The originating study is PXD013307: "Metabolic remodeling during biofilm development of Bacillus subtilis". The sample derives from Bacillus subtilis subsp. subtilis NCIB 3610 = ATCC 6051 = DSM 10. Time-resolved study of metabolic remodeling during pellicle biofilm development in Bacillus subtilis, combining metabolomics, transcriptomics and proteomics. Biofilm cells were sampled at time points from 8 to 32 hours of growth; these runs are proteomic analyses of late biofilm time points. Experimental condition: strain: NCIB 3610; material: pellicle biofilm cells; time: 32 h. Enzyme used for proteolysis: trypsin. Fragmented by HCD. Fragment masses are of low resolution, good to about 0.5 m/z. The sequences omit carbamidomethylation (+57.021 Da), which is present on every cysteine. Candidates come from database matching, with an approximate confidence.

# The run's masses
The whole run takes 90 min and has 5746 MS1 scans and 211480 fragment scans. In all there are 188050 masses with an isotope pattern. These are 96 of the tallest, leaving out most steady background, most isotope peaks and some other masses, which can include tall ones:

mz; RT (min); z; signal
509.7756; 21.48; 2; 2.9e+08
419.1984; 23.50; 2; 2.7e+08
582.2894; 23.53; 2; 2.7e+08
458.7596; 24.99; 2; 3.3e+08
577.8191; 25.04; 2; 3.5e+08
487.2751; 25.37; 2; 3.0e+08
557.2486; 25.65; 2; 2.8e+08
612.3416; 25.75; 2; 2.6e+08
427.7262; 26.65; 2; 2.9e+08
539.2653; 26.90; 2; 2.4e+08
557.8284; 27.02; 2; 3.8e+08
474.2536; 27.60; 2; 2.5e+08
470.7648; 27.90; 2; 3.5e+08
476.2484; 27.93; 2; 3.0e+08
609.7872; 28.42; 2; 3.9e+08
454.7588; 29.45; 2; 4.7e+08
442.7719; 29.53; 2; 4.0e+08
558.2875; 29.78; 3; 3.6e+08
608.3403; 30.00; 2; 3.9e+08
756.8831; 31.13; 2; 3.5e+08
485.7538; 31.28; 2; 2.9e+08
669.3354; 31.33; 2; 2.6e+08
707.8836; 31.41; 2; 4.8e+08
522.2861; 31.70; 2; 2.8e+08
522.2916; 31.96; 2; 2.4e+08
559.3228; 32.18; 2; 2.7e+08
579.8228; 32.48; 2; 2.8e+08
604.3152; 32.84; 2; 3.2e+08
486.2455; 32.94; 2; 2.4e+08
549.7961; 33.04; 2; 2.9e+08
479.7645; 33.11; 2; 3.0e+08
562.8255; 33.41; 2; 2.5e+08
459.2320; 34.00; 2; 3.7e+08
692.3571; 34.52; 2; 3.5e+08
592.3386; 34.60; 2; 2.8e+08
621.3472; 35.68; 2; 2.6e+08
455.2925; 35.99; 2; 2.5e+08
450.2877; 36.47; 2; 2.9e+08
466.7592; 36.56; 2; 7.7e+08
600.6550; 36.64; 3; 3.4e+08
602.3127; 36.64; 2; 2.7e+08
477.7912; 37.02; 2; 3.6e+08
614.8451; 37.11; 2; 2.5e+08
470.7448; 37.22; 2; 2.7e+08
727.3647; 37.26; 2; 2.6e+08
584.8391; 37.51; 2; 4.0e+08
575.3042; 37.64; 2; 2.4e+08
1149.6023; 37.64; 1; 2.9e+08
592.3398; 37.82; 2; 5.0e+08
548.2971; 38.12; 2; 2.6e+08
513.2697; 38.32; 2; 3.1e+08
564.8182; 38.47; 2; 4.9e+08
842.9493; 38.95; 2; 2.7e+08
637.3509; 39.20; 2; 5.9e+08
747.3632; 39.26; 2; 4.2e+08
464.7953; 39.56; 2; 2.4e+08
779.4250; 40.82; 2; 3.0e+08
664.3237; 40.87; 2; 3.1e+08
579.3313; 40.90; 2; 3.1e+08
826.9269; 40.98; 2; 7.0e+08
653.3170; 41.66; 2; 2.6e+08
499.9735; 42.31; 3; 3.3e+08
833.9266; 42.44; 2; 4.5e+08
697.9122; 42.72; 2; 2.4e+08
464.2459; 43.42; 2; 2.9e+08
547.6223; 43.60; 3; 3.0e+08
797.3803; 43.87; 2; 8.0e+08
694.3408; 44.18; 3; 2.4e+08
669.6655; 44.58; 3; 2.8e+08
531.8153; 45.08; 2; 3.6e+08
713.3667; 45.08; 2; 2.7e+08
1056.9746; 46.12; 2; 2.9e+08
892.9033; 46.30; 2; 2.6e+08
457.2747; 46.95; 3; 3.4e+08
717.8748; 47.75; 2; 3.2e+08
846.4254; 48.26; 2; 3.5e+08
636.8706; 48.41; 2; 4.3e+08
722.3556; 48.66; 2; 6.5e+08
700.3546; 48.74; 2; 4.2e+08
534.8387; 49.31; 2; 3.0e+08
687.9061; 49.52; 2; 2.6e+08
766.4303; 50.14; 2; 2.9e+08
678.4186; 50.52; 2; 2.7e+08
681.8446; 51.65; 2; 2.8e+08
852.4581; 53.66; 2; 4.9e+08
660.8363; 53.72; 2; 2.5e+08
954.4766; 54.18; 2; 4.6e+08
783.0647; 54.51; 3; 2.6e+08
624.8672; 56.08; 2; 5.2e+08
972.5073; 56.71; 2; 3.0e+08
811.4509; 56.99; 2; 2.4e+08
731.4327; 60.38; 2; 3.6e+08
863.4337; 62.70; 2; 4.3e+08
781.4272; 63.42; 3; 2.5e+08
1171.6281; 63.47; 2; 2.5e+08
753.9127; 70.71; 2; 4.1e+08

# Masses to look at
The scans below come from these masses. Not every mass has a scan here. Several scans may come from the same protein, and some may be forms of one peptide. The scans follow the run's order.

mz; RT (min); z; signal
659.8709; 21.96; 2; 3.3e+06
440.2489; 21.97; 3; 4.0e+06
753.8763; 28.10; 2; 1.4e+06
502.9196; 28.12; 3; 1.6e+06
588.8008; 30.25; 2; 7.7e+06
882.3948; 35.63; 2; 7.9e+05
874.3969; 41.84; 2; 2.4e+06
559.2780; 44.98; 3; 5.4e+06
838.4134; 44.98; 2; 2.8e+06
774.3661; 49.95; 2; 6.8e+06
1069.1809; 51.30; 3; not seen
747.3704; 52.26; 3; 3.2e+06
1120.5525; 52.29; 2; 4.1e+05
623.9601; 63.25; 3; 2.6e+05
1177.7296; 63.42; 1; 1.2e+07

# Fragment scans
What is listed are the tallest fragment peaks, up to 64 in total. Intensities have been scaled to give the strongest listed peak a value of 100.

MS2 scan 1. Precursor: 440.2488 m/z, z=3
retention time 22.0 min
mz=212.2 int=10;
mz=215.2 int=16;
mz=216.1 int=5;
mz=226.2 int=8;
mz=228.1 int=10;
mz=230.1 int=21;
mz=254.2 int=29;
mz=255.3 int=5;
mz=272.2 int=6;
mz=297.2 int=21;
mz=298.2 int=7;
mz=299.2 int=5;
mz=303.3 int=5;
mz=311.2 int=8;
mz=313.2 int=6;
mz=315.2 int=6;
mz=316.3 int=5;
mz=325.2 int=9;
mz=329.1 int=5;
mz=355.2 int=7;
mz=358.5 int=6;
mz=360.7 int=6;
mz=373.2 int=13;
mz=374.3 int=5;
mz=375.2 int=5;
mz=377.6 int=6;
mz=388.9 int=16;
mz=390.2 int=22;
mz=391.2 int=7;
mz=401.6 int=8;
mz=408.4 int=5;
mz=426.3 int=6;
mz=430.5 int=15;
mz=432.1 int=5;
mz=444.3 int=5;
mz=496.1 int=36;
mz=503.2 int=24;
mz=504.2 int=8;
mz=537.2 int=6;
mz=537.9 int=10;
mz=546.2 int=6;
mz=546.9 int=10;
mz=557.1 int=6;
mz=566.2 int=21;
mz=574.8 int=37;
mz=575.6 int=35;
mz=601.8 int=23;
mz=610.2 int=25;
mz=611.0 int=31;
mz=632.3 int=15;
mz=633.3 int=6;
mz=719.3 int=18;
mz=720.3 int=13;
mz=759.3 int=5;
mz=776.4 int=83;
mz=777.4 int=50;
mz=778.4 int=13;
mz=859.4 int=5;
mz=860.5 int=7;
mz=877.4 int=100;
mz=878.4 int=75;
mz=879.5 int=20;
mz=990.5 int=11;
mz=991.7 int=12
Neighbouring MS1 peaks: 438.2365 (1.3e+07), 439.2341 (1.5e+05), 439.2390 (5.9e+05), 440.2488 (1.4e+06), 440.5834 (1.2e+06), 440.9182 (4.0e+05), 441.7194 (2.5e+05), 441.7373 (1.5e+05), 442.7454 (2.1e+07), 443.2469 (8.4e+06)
ID: VAGTITGSEISKR, firm, 99%
Source protein: Glutamate synthase [NADPH] large chain (gltA, P39812)
Fragment ions: 228.1 [b(3)] | 272.2 [b(6)^2+] | 311.2 [b(4)-H2O] | 329.1 [b(4)] | 373.2 [y(3)-NH3] | 388.9 [y(7)^2+] | 390.2 [y(3)] | 391.2 [y(3) isotope] | 496.1 [y(9)^2+] | 503.2 [y(4)] | 504.2 [y(4) isotope] | 546.2 [y(10)^2+] | 574.8 [y(11)^2+] | 601.8 [y(12)-NH3^2+ or y(12)-H2O^2+] | 610.2 [y(12)^2+] | 632.3 [y(5)] | 633.3 [y(5) isotope] | 719.3 [y(6)] | 759.3 [y(7)-NH3] | 776.4 [y(7)] | 777.4 [y(7) isotope] | 859.4 [y(8)-H2O] | 877.4 [y(8)] | 990.5 [y(9)]

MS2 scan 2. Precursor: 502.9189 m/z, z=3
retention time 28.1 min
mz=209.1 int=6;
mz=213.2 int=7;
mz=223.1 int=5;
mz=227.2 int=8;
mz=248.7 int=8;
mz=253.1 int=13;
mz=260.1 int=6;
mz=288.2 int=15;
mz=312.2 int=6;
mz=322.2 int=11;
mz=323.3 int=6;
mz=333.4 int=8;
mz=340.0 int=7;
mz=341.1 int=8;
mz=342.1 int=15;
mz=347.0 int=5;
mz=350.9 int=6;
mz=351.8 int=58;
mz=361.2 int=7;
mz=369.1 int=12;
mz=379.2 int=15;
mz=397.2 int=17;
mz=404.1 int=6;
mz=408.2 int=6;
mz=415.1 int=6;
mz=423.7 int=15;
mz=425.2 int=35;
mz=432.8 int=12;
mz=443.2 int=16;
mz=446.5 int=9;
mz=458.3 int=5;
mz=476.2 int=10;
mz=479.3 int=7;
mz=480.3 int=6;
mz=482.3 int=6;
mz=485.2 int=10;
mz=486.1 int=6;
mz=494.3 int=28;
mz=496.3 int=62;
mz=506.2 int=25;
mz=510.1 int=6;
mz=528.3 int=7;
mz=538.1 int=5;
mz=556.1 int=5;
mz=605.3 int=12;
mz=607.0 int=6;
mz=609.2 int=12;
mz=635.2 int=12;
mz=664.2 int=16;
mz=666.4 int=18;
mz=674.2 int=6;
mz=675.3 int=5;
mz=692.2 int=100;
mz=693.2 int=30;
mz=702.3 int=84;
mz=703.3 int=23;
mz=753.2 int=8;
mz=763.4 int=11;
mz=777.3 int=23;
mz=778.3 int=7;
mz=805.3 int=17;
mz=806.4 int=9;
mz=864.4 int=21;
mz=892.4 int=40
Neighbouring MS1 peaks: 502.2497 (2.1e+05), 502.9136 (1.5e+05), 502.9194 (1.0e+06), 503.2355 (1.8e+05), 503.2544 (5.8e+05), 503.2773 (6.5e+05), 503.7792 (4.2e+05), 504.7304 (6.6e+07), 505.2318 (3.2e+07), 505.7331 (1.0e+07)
ID: RYGEEGLPEDTIK, firm, 99%
Source protein: Glutamate synthase [NADPH] large chain (gltA, P39812)
Fragment ions: 260.1 [y(2)] | 351.8 [y(6)^2+] | 361.2 [y(3)] | 408.2 [y(7)^2+] | 476.2 [y(4)] | 506.2 [b(4)] | 605.3 [y(5)] | 635.2 [b(5)] | 674.2 [b(6)-H2O] | 692.2 [b(6)] | 693.2 [b(6) isotope] | 702.3 [y(6)] | 703.3 [y(6) isotope] | 805.3 [b(7)] | 806.4 [b(7) isotope]

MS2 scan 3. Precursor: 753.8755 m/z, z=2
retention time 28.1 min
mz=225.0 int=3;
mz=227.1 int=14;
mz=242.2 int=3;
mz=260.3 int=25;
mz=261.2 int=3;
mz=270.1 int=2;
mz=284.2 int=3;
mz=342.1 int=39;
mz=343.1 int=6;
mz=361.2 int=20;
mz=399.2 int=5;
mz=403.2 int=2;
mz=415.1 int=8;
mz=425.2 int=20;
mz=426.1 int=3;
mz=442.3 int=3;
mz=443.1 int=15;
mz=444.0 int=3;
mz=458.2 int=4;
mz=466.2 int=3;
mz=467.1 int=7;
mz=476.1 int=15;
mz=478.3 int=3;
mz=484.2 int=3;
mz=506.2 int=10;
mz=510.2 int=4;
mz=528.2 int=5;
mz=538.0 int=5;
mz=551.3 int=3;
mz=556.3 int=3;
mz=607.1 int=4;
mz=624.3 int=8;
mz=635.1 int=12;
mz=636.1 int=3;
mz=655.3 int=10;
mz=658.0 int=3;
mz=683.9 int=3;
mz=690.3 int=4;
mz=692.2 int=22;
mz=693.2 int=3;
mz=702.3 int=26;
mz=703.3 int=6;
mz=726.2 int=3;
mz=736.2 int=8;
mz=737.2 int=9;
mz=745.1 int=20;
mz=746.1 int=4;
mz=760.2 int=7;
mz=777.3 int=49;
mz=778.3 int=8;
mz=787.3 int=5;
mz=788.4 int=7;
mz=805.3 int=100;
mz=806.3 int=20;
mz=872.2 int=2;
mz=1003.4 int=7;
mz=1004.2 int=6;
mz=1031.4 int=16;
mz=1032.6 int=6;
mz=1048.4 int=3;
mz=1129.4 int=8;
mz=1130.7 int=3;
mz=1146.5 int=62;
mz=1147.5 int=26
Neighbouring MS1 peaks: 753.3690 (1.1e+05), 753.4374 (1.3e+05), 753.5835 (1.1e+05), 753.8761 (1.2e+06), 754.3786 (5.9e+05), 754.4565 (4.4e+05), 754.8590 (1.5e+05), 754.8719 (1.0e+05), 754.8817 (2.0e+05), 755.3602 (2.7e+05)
The same neutral mass as scan 2, in a different charge state and at about the same time. The peaks in common include that scan's b(4), b(5), b(6), b(7), y(2), y(3), y(4) and y(6).
ID: RYGEEGLPEDTIK, firm, 99%
Source protein: Glutamate synthase [NADPH] large chain (gltA, P39812)
Fragment ions: 242.2 [y(2)-H2O] | 260.3 [y(2)] | 361.2 [y(3)] | 458.2 [y(4)-H2O] | 476.1 [y(4)] | 506.2 [b(4)] | 635.1 [b(5)] | 636.1 [b(5) isotope] | 692.2 [b(6)] | 693.2 [b(6) isotope] | 702.3 [y(6)] | 703.3 [y(6) isotope] | 745.1 [prec-H2O^2+] | 777.3 [a(7)] | 787.3 [b(7)-H2O] | 788.4 [b(7)-NH3] | 805.3 [b(7)] | 806.3 [b(7) isotope] | 1031.4 [b(9)] | 1129.4 [b(10)-NH3] | 1146.5 [b(10)] | 1147.5 [b(10) isotope]

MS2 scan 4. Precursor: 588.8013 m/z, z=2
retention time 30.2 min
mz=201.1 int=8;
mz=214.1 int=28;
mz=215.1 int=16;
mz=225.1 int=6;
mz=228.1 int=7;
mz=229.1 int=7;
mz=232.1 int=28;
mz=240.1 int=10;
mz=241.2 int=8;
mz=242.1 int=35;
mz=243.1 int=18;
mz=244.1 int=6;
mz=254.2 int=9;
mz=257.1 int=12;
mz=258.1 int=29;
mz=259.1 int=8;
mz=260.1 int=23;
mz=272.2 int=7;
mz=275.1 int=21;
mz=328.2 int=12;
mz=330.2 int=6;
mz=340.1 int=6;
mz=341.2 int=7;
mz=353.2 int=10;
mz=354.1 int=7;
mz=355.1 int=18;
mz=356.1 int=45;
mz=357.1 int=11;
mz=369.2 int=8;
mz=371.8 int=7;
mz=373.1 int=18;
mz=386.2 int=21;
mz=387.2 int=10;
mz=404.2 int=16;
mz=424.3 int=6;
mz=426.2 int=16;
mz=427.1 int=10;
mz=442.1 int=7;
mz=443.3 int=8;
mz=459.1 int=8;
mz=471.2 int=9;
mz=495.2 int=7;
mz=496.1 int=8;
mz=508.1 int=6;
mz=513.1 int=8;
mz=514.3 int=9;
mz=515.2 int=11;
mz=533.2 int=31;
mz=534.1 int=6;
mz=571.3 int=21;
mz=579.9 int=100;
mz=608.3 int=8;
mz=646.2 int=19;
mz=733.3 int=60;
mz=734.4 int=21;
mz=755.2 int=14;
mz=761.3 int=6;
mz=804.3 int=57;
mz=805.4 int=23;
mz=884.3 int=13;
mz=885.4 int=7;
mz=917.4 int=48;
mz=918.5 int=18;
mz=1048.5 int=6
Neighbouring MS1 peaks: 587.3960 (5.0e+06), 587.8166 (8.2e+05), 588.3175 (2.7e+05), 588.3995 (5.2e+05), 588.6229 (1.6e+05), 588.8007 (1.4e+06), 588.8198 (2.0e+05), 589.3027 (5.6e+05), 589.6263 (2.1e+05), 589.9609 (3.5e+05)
ID: QMLASIEEQK, firm, 99%
Source protein: Glutamate synthase [NADPH] large chain (gltA, P39812)
Fragment ions: 232.1 [a(2)] | 242.1 [b(2)-H2O] | 257.1 [y(2)-H2O] | 258.1 [y(2)-NH3] | 260.1 [b(2)] | 275.1 [y(2)] | 355.1 [b(3)-H2O] | 356.1 [b(3)-NH3] | 357.1 [b(3)-NH3 isotope] | 373.1 [b(3)] | 386.2 [y(3)-H2O] | 404.2 [y(3)] | 426.2 [b(4)-H2O] | 459.1 [y(8)^2+] | 513.1 [b(5)-H2O] | 533.2 [y(4)] | 534.1 [y(4) isotope] | 579.9 [prec-H2O^2+] | 646.2 [y(5)] | 733.3 [y(6)] | 734.4 [y(6) isotope] | 755.2 [b(7)-H2O] | 804.3 [y(7)] | 805.4 [y(7) isotope] | 884.3 [b(8)-H2O] | 917.4 [y(8)] | 918.5 [y(8) isotope] | 1048.5 [y(9)]

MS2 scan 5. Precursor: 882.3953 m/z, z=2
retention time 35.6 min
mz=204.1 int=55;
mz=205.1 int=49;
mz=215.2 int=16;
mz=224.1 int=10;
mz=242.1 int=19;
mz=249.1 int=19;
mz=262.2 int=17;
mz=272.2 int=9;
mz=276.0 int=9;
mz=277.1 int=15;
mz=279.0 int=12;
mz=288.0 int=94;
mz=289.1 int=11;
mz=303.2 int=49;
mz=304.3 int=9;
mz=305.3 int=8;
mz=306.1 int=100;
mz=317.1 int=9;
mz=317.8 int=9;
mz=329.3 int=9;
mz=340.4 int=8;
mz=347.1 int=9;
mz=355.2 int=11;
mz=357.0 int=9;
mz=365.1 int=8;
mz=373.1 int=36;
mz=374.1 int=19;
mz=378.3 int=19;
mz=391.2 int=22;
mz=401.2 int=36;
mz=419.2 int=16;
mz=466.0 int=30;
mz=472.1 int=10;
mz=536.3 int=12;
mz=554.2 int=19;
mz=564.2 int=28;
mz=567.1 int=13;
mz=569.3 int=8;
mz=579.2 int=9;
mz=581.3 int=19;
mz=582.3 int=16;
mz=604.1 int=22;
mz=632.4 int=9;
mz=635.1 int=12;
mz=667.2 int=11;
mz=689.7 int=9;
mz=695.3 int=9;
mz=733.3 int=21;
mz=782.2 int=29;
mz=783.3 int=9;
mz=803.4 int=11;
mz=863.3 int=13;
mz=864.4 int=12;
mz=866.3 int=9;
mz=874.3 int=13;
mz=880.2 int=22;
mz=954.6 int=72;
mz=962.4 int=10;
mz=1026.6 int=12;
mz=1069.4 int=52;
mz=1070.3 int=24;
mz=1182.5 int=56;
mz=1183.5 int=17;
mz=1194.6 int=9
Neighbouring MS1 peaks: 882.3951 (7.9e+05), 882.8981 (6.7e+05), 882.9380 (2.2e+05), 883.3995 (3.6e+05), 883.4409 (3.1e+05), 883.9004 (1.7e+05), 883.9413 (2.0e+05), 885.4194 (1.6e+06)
ID: GM[Oxidation]TLYLDGDSNDYVGK, firm, 99%
Source protein: Glutamate synthase [NADPH] large chain (gltA, P39812)
Fragment ions: 204.1 [y(2)] | 288.0 [b(3)-H2O] | 303.2 [y(3)] | 306.1 [b(3)] | 391.2 [a(4)] | 401.2 [b(4)-H2O] | 419.2 [b(4)] | 466.0 [y(4)] | 554.2 [a(5)] | 564.2 [b(5)-H2O or y(5)-NH3] | 581.3 [y(5)] | 667.2 [a(6)] | 695.3 [y(6) or b(6)] | 782.2 [y(7) or a(7)] | 954.6 [y(9)] | 1069.4 [y(10)] | 1070.3 [y(10) isotope] | 1182.5 [y(11)]

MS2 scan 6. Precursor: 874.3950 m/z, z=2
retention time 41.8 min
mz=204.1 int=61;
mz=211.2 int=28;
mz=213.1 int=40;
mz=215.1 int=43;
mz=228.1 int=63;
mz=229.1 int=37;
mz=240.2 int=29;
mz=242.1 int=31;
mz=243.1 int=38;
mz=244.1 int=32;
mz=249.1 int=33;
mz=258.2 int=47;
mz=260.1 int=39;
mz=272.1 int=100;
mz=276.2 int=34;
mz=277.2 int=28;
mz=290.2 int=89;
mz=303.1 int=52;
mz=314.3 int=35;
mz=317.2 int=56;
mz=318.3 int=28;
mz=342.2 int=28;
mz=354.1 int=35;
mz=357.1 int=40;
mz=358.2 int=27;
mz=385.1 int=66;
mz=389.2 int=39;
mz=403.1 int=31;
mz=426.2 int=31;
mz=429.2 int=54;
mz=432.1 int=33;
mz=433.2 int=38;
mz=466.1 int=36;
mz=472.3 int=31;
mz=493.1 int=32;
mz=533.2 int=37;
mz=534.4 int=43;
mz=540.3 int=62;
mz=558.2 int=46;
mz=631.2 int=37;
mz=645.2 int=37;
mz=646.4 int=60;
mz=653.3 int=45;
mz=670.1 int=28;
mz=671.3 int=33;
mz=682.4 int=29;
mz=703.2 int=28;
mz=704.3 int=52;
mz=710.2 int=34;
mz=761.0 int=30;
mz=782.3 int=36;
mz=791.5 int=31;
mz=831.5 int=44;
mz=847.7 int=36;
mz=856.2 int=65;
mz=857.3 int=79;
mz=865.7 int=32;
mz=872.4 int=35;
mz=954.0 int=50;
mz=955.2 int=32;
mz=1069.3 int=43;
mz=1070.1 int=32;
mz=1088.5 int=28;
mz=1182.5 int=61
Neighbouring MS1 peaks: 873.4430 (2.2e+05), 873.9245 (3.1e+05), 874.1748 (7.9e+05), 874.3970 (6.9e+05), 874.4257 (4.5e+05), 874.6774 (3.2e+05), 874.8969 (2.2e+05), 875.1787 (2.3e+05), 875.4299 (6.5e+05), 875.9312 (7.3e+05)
Against scan 5, this peptide measures about 16.00 Da lighter. Shared peaks include scan 5's y(2), y(3), y(4), y(10) and y(11). Shifted by that mass: that scan's b(3) to 290.2, b(4) to 403.1.
ID: GMTLYLDGDSNDYVGK, firm, 99%
Source protein: Glutamate synthase [NADPH] large chain (gltA, P39812)
Fragment ions: 204.1 [y(2)] | 272.1 [b(3)-H2O] | 290.2 [b(3)] | 303.1 [y(3)] | 385.1 [b(4)-H2O] | 403.1 [b(4)] | 466.1 [y(4)] | 782.3 [y(7)] | 865.7 [prec-H2O^2+] | 1069.3 [y(10)] | 1182.5 [y(11)]

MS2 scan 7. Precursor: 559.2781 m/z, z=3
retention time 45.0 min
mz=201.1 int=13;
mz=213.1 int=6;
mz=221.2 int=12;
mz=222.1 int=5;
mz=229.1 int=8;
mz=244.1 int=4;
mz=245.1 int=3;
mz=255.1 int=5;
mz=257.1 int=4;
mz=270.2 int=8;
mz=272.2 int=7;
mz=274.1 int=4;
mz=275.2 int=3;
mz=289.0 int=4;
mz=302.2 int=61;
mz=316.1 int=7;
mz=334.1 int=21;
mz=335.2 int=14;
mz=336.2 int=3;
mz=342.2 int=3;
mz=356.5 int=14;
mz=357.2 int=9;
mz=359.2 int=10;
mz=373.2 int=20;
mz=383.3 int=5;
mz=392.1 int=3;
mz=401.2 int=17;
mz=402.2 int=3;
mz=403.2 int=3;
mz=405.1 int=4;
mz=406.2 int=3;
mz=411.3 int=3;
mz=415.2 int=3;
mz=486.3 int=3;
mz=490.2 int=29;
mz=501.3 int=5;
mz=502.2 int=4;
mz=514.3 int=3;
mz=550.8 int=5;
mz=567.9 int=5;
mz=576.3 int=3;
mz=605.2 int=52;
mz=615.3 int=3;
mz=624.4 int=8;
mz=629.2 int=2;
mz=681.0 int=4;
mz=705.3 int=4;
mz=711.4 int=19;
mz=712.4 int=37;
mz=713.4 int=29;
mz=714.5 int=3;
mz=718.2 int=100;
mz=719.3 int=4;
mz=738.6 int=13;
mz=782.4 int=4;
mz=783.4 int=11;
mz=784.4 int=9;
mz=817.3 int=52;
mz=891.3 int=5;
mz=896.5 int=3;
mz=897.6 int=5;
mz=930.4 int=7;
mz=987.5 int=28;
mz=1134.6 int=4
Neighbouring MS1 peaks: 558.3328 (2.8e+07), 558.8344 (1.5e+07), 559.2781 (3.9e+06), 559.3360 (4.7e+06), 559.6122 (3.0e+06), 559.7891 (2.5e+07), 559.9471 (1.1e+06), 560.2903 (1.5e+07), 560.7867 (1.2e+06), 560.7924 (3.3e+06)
ID: AEDLLDQWEDSVKK, good, 90%
Source protein: Glutamate synthase [NADPH] large chain (gltA, P39812)
Fragment ions: 201.1 [b(2)] | 316.1 [b(3)] | 357.2 [y(3)-NH3] | 401.2 [a(4)] | 486.3 [b(8)^2+] | 550.8 [b(9)^2+] | 567.9 [y(9)^2+] | 576.3 [y(5)] | 624.4 [y(10)^2+] | 681.0 [y(11)^2+] | 705.3 [y(6)] | 738.6 [y(12)^2+] | 891.3 [y(7)] | 1134.6 [y(9)]

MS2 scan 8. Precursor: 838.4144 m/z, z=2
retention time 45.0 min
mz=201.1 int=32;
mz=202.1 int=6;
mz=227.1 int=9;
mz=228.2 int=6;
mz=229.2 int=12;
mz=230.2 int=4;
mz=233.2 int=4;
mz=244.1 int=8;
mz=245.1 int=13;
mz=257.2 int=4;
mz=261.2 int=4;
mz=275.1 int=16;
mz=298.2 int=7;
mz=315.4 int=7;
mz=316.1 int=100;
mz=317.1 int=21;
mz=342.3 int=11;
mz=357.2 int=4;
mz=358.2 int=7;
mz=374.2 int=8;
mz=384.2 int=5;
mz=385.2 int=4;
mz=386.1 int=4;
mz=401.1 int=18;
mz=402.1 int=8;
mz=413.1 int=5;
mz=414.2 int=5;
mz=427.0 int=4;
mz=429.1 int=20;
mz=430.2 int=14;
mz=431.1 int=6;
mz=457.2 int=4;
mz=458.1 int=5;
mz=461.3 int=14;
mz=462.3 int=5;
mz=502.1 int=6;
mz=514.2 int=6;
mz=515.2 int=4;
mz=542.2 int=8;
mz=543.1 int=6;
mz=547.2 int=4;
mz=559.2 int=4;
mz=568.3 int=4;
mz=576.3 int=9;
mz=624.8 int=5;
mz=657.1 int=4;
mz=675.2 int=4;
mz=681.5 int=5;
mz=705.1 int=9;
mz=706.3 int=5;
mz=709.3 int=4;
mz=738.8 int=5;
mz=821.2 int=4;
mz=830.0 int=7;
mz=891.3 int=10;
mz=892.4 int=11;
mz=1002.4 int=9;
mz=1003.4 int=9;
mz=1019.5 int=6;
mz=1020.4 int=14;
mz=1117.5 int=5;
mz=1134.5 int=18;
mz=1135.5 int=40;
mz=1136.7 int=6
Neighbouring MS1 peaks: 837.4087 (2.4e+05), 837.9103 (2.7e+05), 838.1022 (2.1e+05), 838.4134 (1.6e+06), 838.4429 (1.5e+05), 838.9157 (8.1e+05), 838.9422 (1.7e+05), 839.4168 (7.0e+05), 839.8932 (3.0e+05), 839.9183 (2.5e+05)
Same neutral mass as scan 7, in a different charge state and at about the same time. Shared peaks include that scan's b(2), b(3), y(5), y(6), y(7) and y(9).
ID: AEDLLDQWEDSVKK, firm, 99%
Source protein: Glutamate synthase [NADPH] large chain (gltA, P39812)
Fragment ions: 201.1 [b(2)] | 257.2 [y(2)-H2O] | 275.1 [y(2)] | 316.1 [b(3)] | 357.2 [y(3)-NH3] | 374.2 [y(3)] | 401.1 [a(4)] | 429.1 [b(4)] | 461.3 [y(4)] | 462.3 [y(4) isotope] | 514.2 [a(5)] | 542.2 [b(5)] | 576.3 [y(5)] | 705.1 [y(6)] | 891.3 [y(7)] | 1002.4 [y(8)-NH3] | 1019.5 [y(8)] | 1117.5 [y(9)-NH3] | 1134.5 [y(9)]

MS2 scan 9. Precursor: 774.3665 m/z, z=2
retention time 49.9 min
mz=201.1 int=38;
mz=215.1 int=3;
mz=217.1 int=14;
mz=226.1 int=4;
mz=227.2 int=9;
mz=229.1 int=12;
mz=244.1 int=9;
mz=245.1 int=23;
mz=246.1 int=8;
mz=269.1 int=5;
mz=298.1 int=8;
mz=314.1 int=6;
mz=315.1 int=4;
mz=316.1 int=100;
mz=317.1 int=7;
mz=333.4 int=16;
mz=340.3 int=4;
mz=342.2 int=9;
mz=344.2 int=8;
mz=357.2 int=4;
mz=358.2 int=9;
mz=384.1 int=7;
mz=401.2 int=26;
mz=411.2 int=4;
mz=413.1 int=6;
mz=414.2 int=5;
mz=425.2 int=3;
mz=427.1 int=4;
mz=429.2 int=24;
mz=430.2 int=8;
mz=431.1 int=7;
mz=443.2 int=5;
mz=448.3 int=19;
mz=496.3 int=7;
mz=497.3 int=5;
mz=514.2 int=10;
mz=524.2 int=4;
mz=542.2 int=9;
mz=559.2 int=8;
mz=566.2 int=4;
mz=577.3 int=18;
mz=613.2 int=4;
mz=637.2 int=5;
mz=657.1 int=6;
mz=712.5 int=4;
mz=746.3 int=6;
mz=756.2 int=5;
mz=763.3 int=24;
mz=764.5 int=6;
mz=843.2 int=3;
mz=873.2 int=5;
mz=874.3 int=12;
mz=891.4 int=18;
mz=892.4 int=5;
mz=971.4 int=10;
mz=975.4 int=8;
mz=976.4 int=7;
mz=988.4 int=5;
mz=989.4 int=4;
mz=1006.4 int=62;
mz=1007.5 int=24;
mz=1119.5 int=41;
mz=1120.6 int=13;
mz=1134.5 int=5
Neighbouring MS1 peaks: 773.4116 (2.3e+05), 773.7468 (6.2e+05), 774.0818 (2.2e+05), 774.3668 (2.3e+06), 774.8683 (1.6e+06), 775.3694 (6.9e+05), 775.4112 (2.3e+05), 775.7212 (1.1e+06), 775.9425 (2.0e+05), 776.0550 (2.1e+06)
Relative to scan 7, the neutral mass is about 128.09 Da lighter. Recurring here: that scan's b(2) and b(3). Shifted by that mass: that scan's y(5) to 448.3 (y(4) here), y(6) to 577.3 (y(5) here), y(7) to 763.3 (y(6) here), y(9) to 1006.4 (y(8) here).
ID: AEDLLDQWEDSVK, firm, 99%
Source protein: Glutamate synthase [NADPH] large chain (gltA, P39812)
Fragment ions: 201.1 [b(2)] | 229.1 [y(2)-NH3] | 298.1 [b(3)-H2O] | 316.1 [b(3)] | 333.4 [y(3)] | 401.2 [a(4)] | 411.2 [b(4)-H2O] | 429.2 [b(4)] | 448.3 [y(4)] | 514.2 [a(5)] | 524.2 [b(5)-H2O] | 542.2 [b(5)] | 559.2 [y(5)-H2O] | 577.3 [y(5)] | 746.3 [y(6)-NH3] | 763.3 [y(6)] | 764.5 [y(6) isotope] | 874.3 [y(7)-NH3] | 891.4 [y(7)] | 892.4 [y(7) isotope] | 971.4 [b(8)] | 988.4 [y(8)-H2O] | 1006.4 [y(8)] | 1007.5 [y(8) isotope] | 1119.5 [y(9)] | 1120.6 [y(9) isotope]

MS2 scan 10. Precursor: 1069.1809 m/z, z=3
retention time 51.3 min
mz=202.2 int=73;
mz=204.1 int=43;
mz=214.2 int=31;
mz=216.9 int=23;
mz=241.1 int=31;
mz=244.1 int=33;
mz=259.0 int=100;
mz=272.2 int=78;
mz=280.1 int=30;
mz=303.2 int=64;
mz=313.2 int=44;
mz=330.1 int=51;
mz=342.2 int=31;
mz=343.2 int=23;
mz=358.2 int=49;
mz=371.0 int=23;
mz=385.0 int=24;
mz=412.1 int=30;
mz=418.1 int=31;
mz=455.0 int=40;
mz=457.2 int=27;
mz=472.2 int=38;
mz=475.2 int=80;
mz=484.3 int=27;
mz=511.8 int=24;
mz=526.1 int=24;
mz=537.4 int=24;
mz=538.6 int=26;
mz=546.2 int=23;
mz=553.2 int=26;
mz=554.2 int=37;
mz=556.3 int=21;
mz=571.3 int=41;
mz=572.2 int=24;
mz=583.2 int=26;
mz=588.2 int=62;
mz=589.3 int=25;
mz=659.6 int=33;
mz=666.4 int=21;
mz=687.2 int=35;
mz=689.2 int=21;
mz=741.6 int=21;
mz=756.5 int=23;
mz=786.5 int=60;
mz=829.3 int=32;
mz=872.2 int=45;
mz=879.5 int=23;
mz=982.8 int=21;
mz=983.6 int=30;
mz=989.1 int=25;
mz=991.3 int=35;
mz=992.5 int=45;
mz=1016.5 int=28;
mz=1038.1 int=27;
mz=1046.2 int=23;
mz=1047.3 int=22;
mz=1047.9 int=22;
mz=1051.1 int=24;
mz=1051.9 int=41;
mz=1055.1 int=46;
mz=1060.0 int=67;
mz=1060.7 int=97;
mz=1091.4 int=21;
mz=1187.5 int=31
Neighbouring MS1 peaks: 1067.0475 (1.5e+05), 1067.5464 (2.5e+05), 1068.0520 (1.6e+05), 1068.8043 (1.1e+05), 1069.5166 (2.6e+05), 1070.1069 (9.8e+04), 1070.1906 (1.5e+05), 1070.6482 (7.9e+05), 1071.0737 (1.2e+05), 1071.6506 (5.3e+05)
ID: NSGVNVVVEGIGDHGCEYMTGGSVVVLGDVGK via the M+1 peak, firm, 98%
Source protein: Glutamate synthase [NADPH] large chain (gltA, P39812)
Fragment ions: 202.2 [b(2)] | 204.1 [y(2)] | 241.1 [b(3)-H2O] | 259.0 [b(3)] | 303.2 [y(3)] | 358.2 [b(4)] | 418.1 [y(4)] | 457.2 [y(5)-H2O] | 472.2 [b(5)] | 475.2 [y(5)] | 553.2 [b(6)-H2O] | 571.3 [b(6)] | 588.2 [y(6)] | 589.3 [y(6) isotope] | 689.2 [b(14)^2+] | 741.6 [y(15)^2+] | 786.5 [y(8)] | 1051.1 [b(20)-H2O^2+] | 1060.0 [b(20)^2+] | 1187.5 [y(13)]

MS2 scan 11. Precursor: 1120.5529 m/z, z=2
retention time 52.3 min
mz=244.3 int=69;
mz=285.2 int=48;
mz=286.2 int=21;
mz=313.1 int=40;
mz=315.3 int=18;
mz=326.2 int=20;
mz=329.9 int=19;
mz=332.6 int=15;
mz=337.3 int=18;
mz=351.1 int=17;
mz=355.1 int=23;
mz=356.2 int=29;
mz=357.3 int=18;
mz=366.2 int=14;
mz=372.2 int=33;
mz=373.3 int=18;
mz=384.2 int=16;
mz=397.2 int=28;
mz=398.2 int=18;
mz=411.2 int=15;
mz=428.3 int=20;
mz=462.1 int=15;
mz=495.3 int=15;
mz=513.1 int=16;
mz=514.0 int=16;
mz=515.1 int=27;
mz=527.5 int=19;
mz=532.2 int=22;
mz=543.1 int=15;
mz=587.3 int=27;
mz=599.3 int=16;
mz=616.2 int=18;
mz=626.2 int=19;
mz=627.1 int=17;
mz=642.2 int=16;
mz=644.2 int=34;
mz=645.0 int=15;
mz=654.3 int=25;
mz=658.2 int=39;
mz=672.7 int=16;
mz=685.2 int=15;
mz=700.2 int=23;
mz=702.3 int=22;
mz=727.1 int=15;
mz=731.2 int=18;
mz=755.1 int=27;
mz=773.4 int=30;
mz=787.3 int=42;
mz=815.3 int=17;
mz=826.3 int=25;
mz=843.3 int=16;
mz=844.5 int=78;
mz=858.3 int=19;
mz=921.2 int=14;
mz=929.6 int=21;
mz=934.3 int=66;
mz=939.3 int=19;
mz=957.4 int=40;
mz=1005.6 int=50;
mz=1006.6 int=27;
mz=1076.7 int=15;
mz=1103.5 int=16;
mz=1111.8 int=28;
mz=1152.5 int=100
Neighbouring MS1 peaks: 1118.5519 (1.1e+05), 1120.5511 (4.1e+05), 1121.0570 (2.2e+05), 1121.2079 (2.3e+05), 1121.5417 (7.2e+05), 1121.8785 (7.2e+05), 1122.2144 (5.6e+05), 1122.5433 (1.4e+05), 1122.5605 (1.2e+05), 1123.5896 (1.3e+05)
ID: AAGLSDEEAIMFAFEANTKPK, firm, 99%
Source protein: Glutamate synthase [NADPH] large chain (gltA, P39812)
Fragment ions: 244.3 [y(2)] | 313.1 [b(4)] | 355.1 [y(3)-NH3] | 372.2 [y(3)] | 515.1 [b(6)] | 587.3 [y(5)] | 616.2 [a(7)] | 626.2 [b(7)-H2O] | 644.2 [b(7)] | 645.0 [b(7) isotope] | 658.2 [y(6)] | 773.4 [b(8)] | 787.3 [y(7)] | 826.3 [b(9)-H2O] | 844.5 [b(9)] | 934.3 [y(8)] | 939.3 [b(10)-H2O] | 957.4 [b(10)] | 1005.6 [y(9)] | 1006.6 [y(9) isotope] | 1111.8 [prec-H2O^2+] | 1152.5 [y(10)]

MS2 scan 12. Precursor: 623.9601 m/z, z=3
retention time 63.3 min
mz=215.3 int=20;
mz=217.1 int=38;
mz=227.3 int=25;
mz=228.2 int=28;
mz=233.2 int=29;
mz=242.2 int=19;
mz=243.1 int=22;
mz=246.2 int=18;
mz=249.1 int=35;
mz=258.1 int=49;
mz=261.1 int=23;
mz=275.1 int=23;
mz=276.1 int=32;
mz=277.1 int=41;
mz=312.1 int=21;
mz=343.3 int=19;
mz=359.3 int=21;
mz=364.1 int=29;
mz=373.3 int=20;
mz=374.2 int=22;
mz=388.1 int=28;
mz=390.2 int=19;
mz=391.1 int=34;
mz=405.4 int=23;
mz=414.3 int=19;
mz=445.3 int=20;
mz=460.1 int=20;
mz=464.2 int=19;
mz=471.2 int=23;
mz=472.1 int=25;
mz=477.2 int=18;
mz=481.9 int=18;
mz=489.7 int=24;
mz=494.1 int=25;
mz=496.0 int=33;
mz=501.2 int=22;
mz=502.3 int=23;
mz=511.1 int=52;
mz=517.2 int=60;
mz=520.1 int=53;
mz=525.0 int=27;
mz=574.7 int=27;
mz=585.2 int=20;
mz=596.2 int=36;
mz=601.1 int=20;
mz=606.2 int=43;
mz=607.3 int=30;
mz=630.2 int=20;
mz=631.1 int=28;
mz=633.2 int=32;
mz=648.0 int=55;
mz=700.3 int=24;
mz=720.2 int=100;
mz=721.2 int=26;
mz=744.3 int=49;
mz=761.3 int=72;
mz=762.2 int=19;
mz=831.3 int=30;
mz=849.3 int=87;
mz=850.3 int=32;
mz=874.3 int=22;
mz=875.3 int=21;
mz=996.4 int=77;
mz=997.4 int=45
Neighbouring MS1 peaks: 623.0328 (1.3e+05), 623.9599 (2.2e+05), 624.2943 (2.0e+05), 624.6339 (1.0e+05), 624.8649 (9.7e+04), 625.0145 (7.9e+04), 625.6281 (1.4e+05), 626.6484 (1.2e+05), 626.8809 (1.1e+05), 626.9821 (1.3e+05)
ID: CNLEMILFESLEDEK, firm, 99%
Source protein: Glutamate synthase [NADPH] large chain (gltA, P39812)
Fragment ions: 275.1 [b(2)] | 276.1 [y(2)] | 388.1 [b(3)] | 391.1 [y(3)] | 502.3 [b(8)-H2O^2+] | 511.1 [b(8)^2+] | 517.2 [b(4)] | 520.1 [y(4)] | 631.1 [b(5)-NH3] | 633.2 [y(5)] | 648.0 [b(5)] | 720.2 [y(6)] | 721.2 [y(6) isotope] | 761.3 [b(6)] | 762.2 [b(6) isotope] | 849.3 [y(7)] | 850.3 [y(7) isotope] | 874.3 [b(7)] | 996.4 [y(8)] | 997.4 [y(8) isotope]

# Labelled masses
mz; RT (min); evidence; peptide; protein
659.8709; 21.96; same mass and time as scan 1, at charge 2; VAGTITGSEISKR; gltA
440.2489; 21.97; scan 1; VAGTITGSEISKR; gltA
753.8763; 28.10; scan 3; RYGEEGLPEDTIK; gltA
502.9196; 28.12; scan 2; RYGEEGLPEDTIK; gltA
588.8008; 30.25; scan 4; QMLASIEEQK; gltA
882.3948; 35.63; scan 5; GM[Oxidation]TLYLDGDSNDYVGK; gltA
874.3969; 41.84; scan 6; GMTLYLDGDSNDYVGK; gltA
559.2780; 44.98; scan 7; AEDLLDQWEDSVKK; gltA
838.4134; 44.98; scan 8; AEDLLDQWEDSVKK; gltA
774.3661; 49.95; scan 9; AEDLLDQWEDSVK; gltA
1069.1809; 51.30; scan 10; NSGVNVVVEGIGDHGCEYMTGGSVVVLGDVGK via the M+1 peak; gltA
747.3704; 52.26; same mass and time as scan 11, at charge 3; AAGLSDEEAIMFAFEANTKPK; gltA
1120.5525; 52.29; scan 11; AAGLSDEEAIMFAFEANTKPK; gltA
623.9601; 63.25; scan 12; CNLEMILFESLEDEK; gltA
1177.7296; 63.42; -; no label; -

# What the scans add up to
- Scans 1, 2, 3, 4, 5, 6, 7, 8, 9, 10, 11 and 12: 9 peptides of Glutamate synthase [NADPH] large chain (gltA, P39812). These scans cover residues 1252-1276, 1294-1309, 1361-1392, 1417-1431, 1452-1465 and 1476-1506 of its 1520 residues.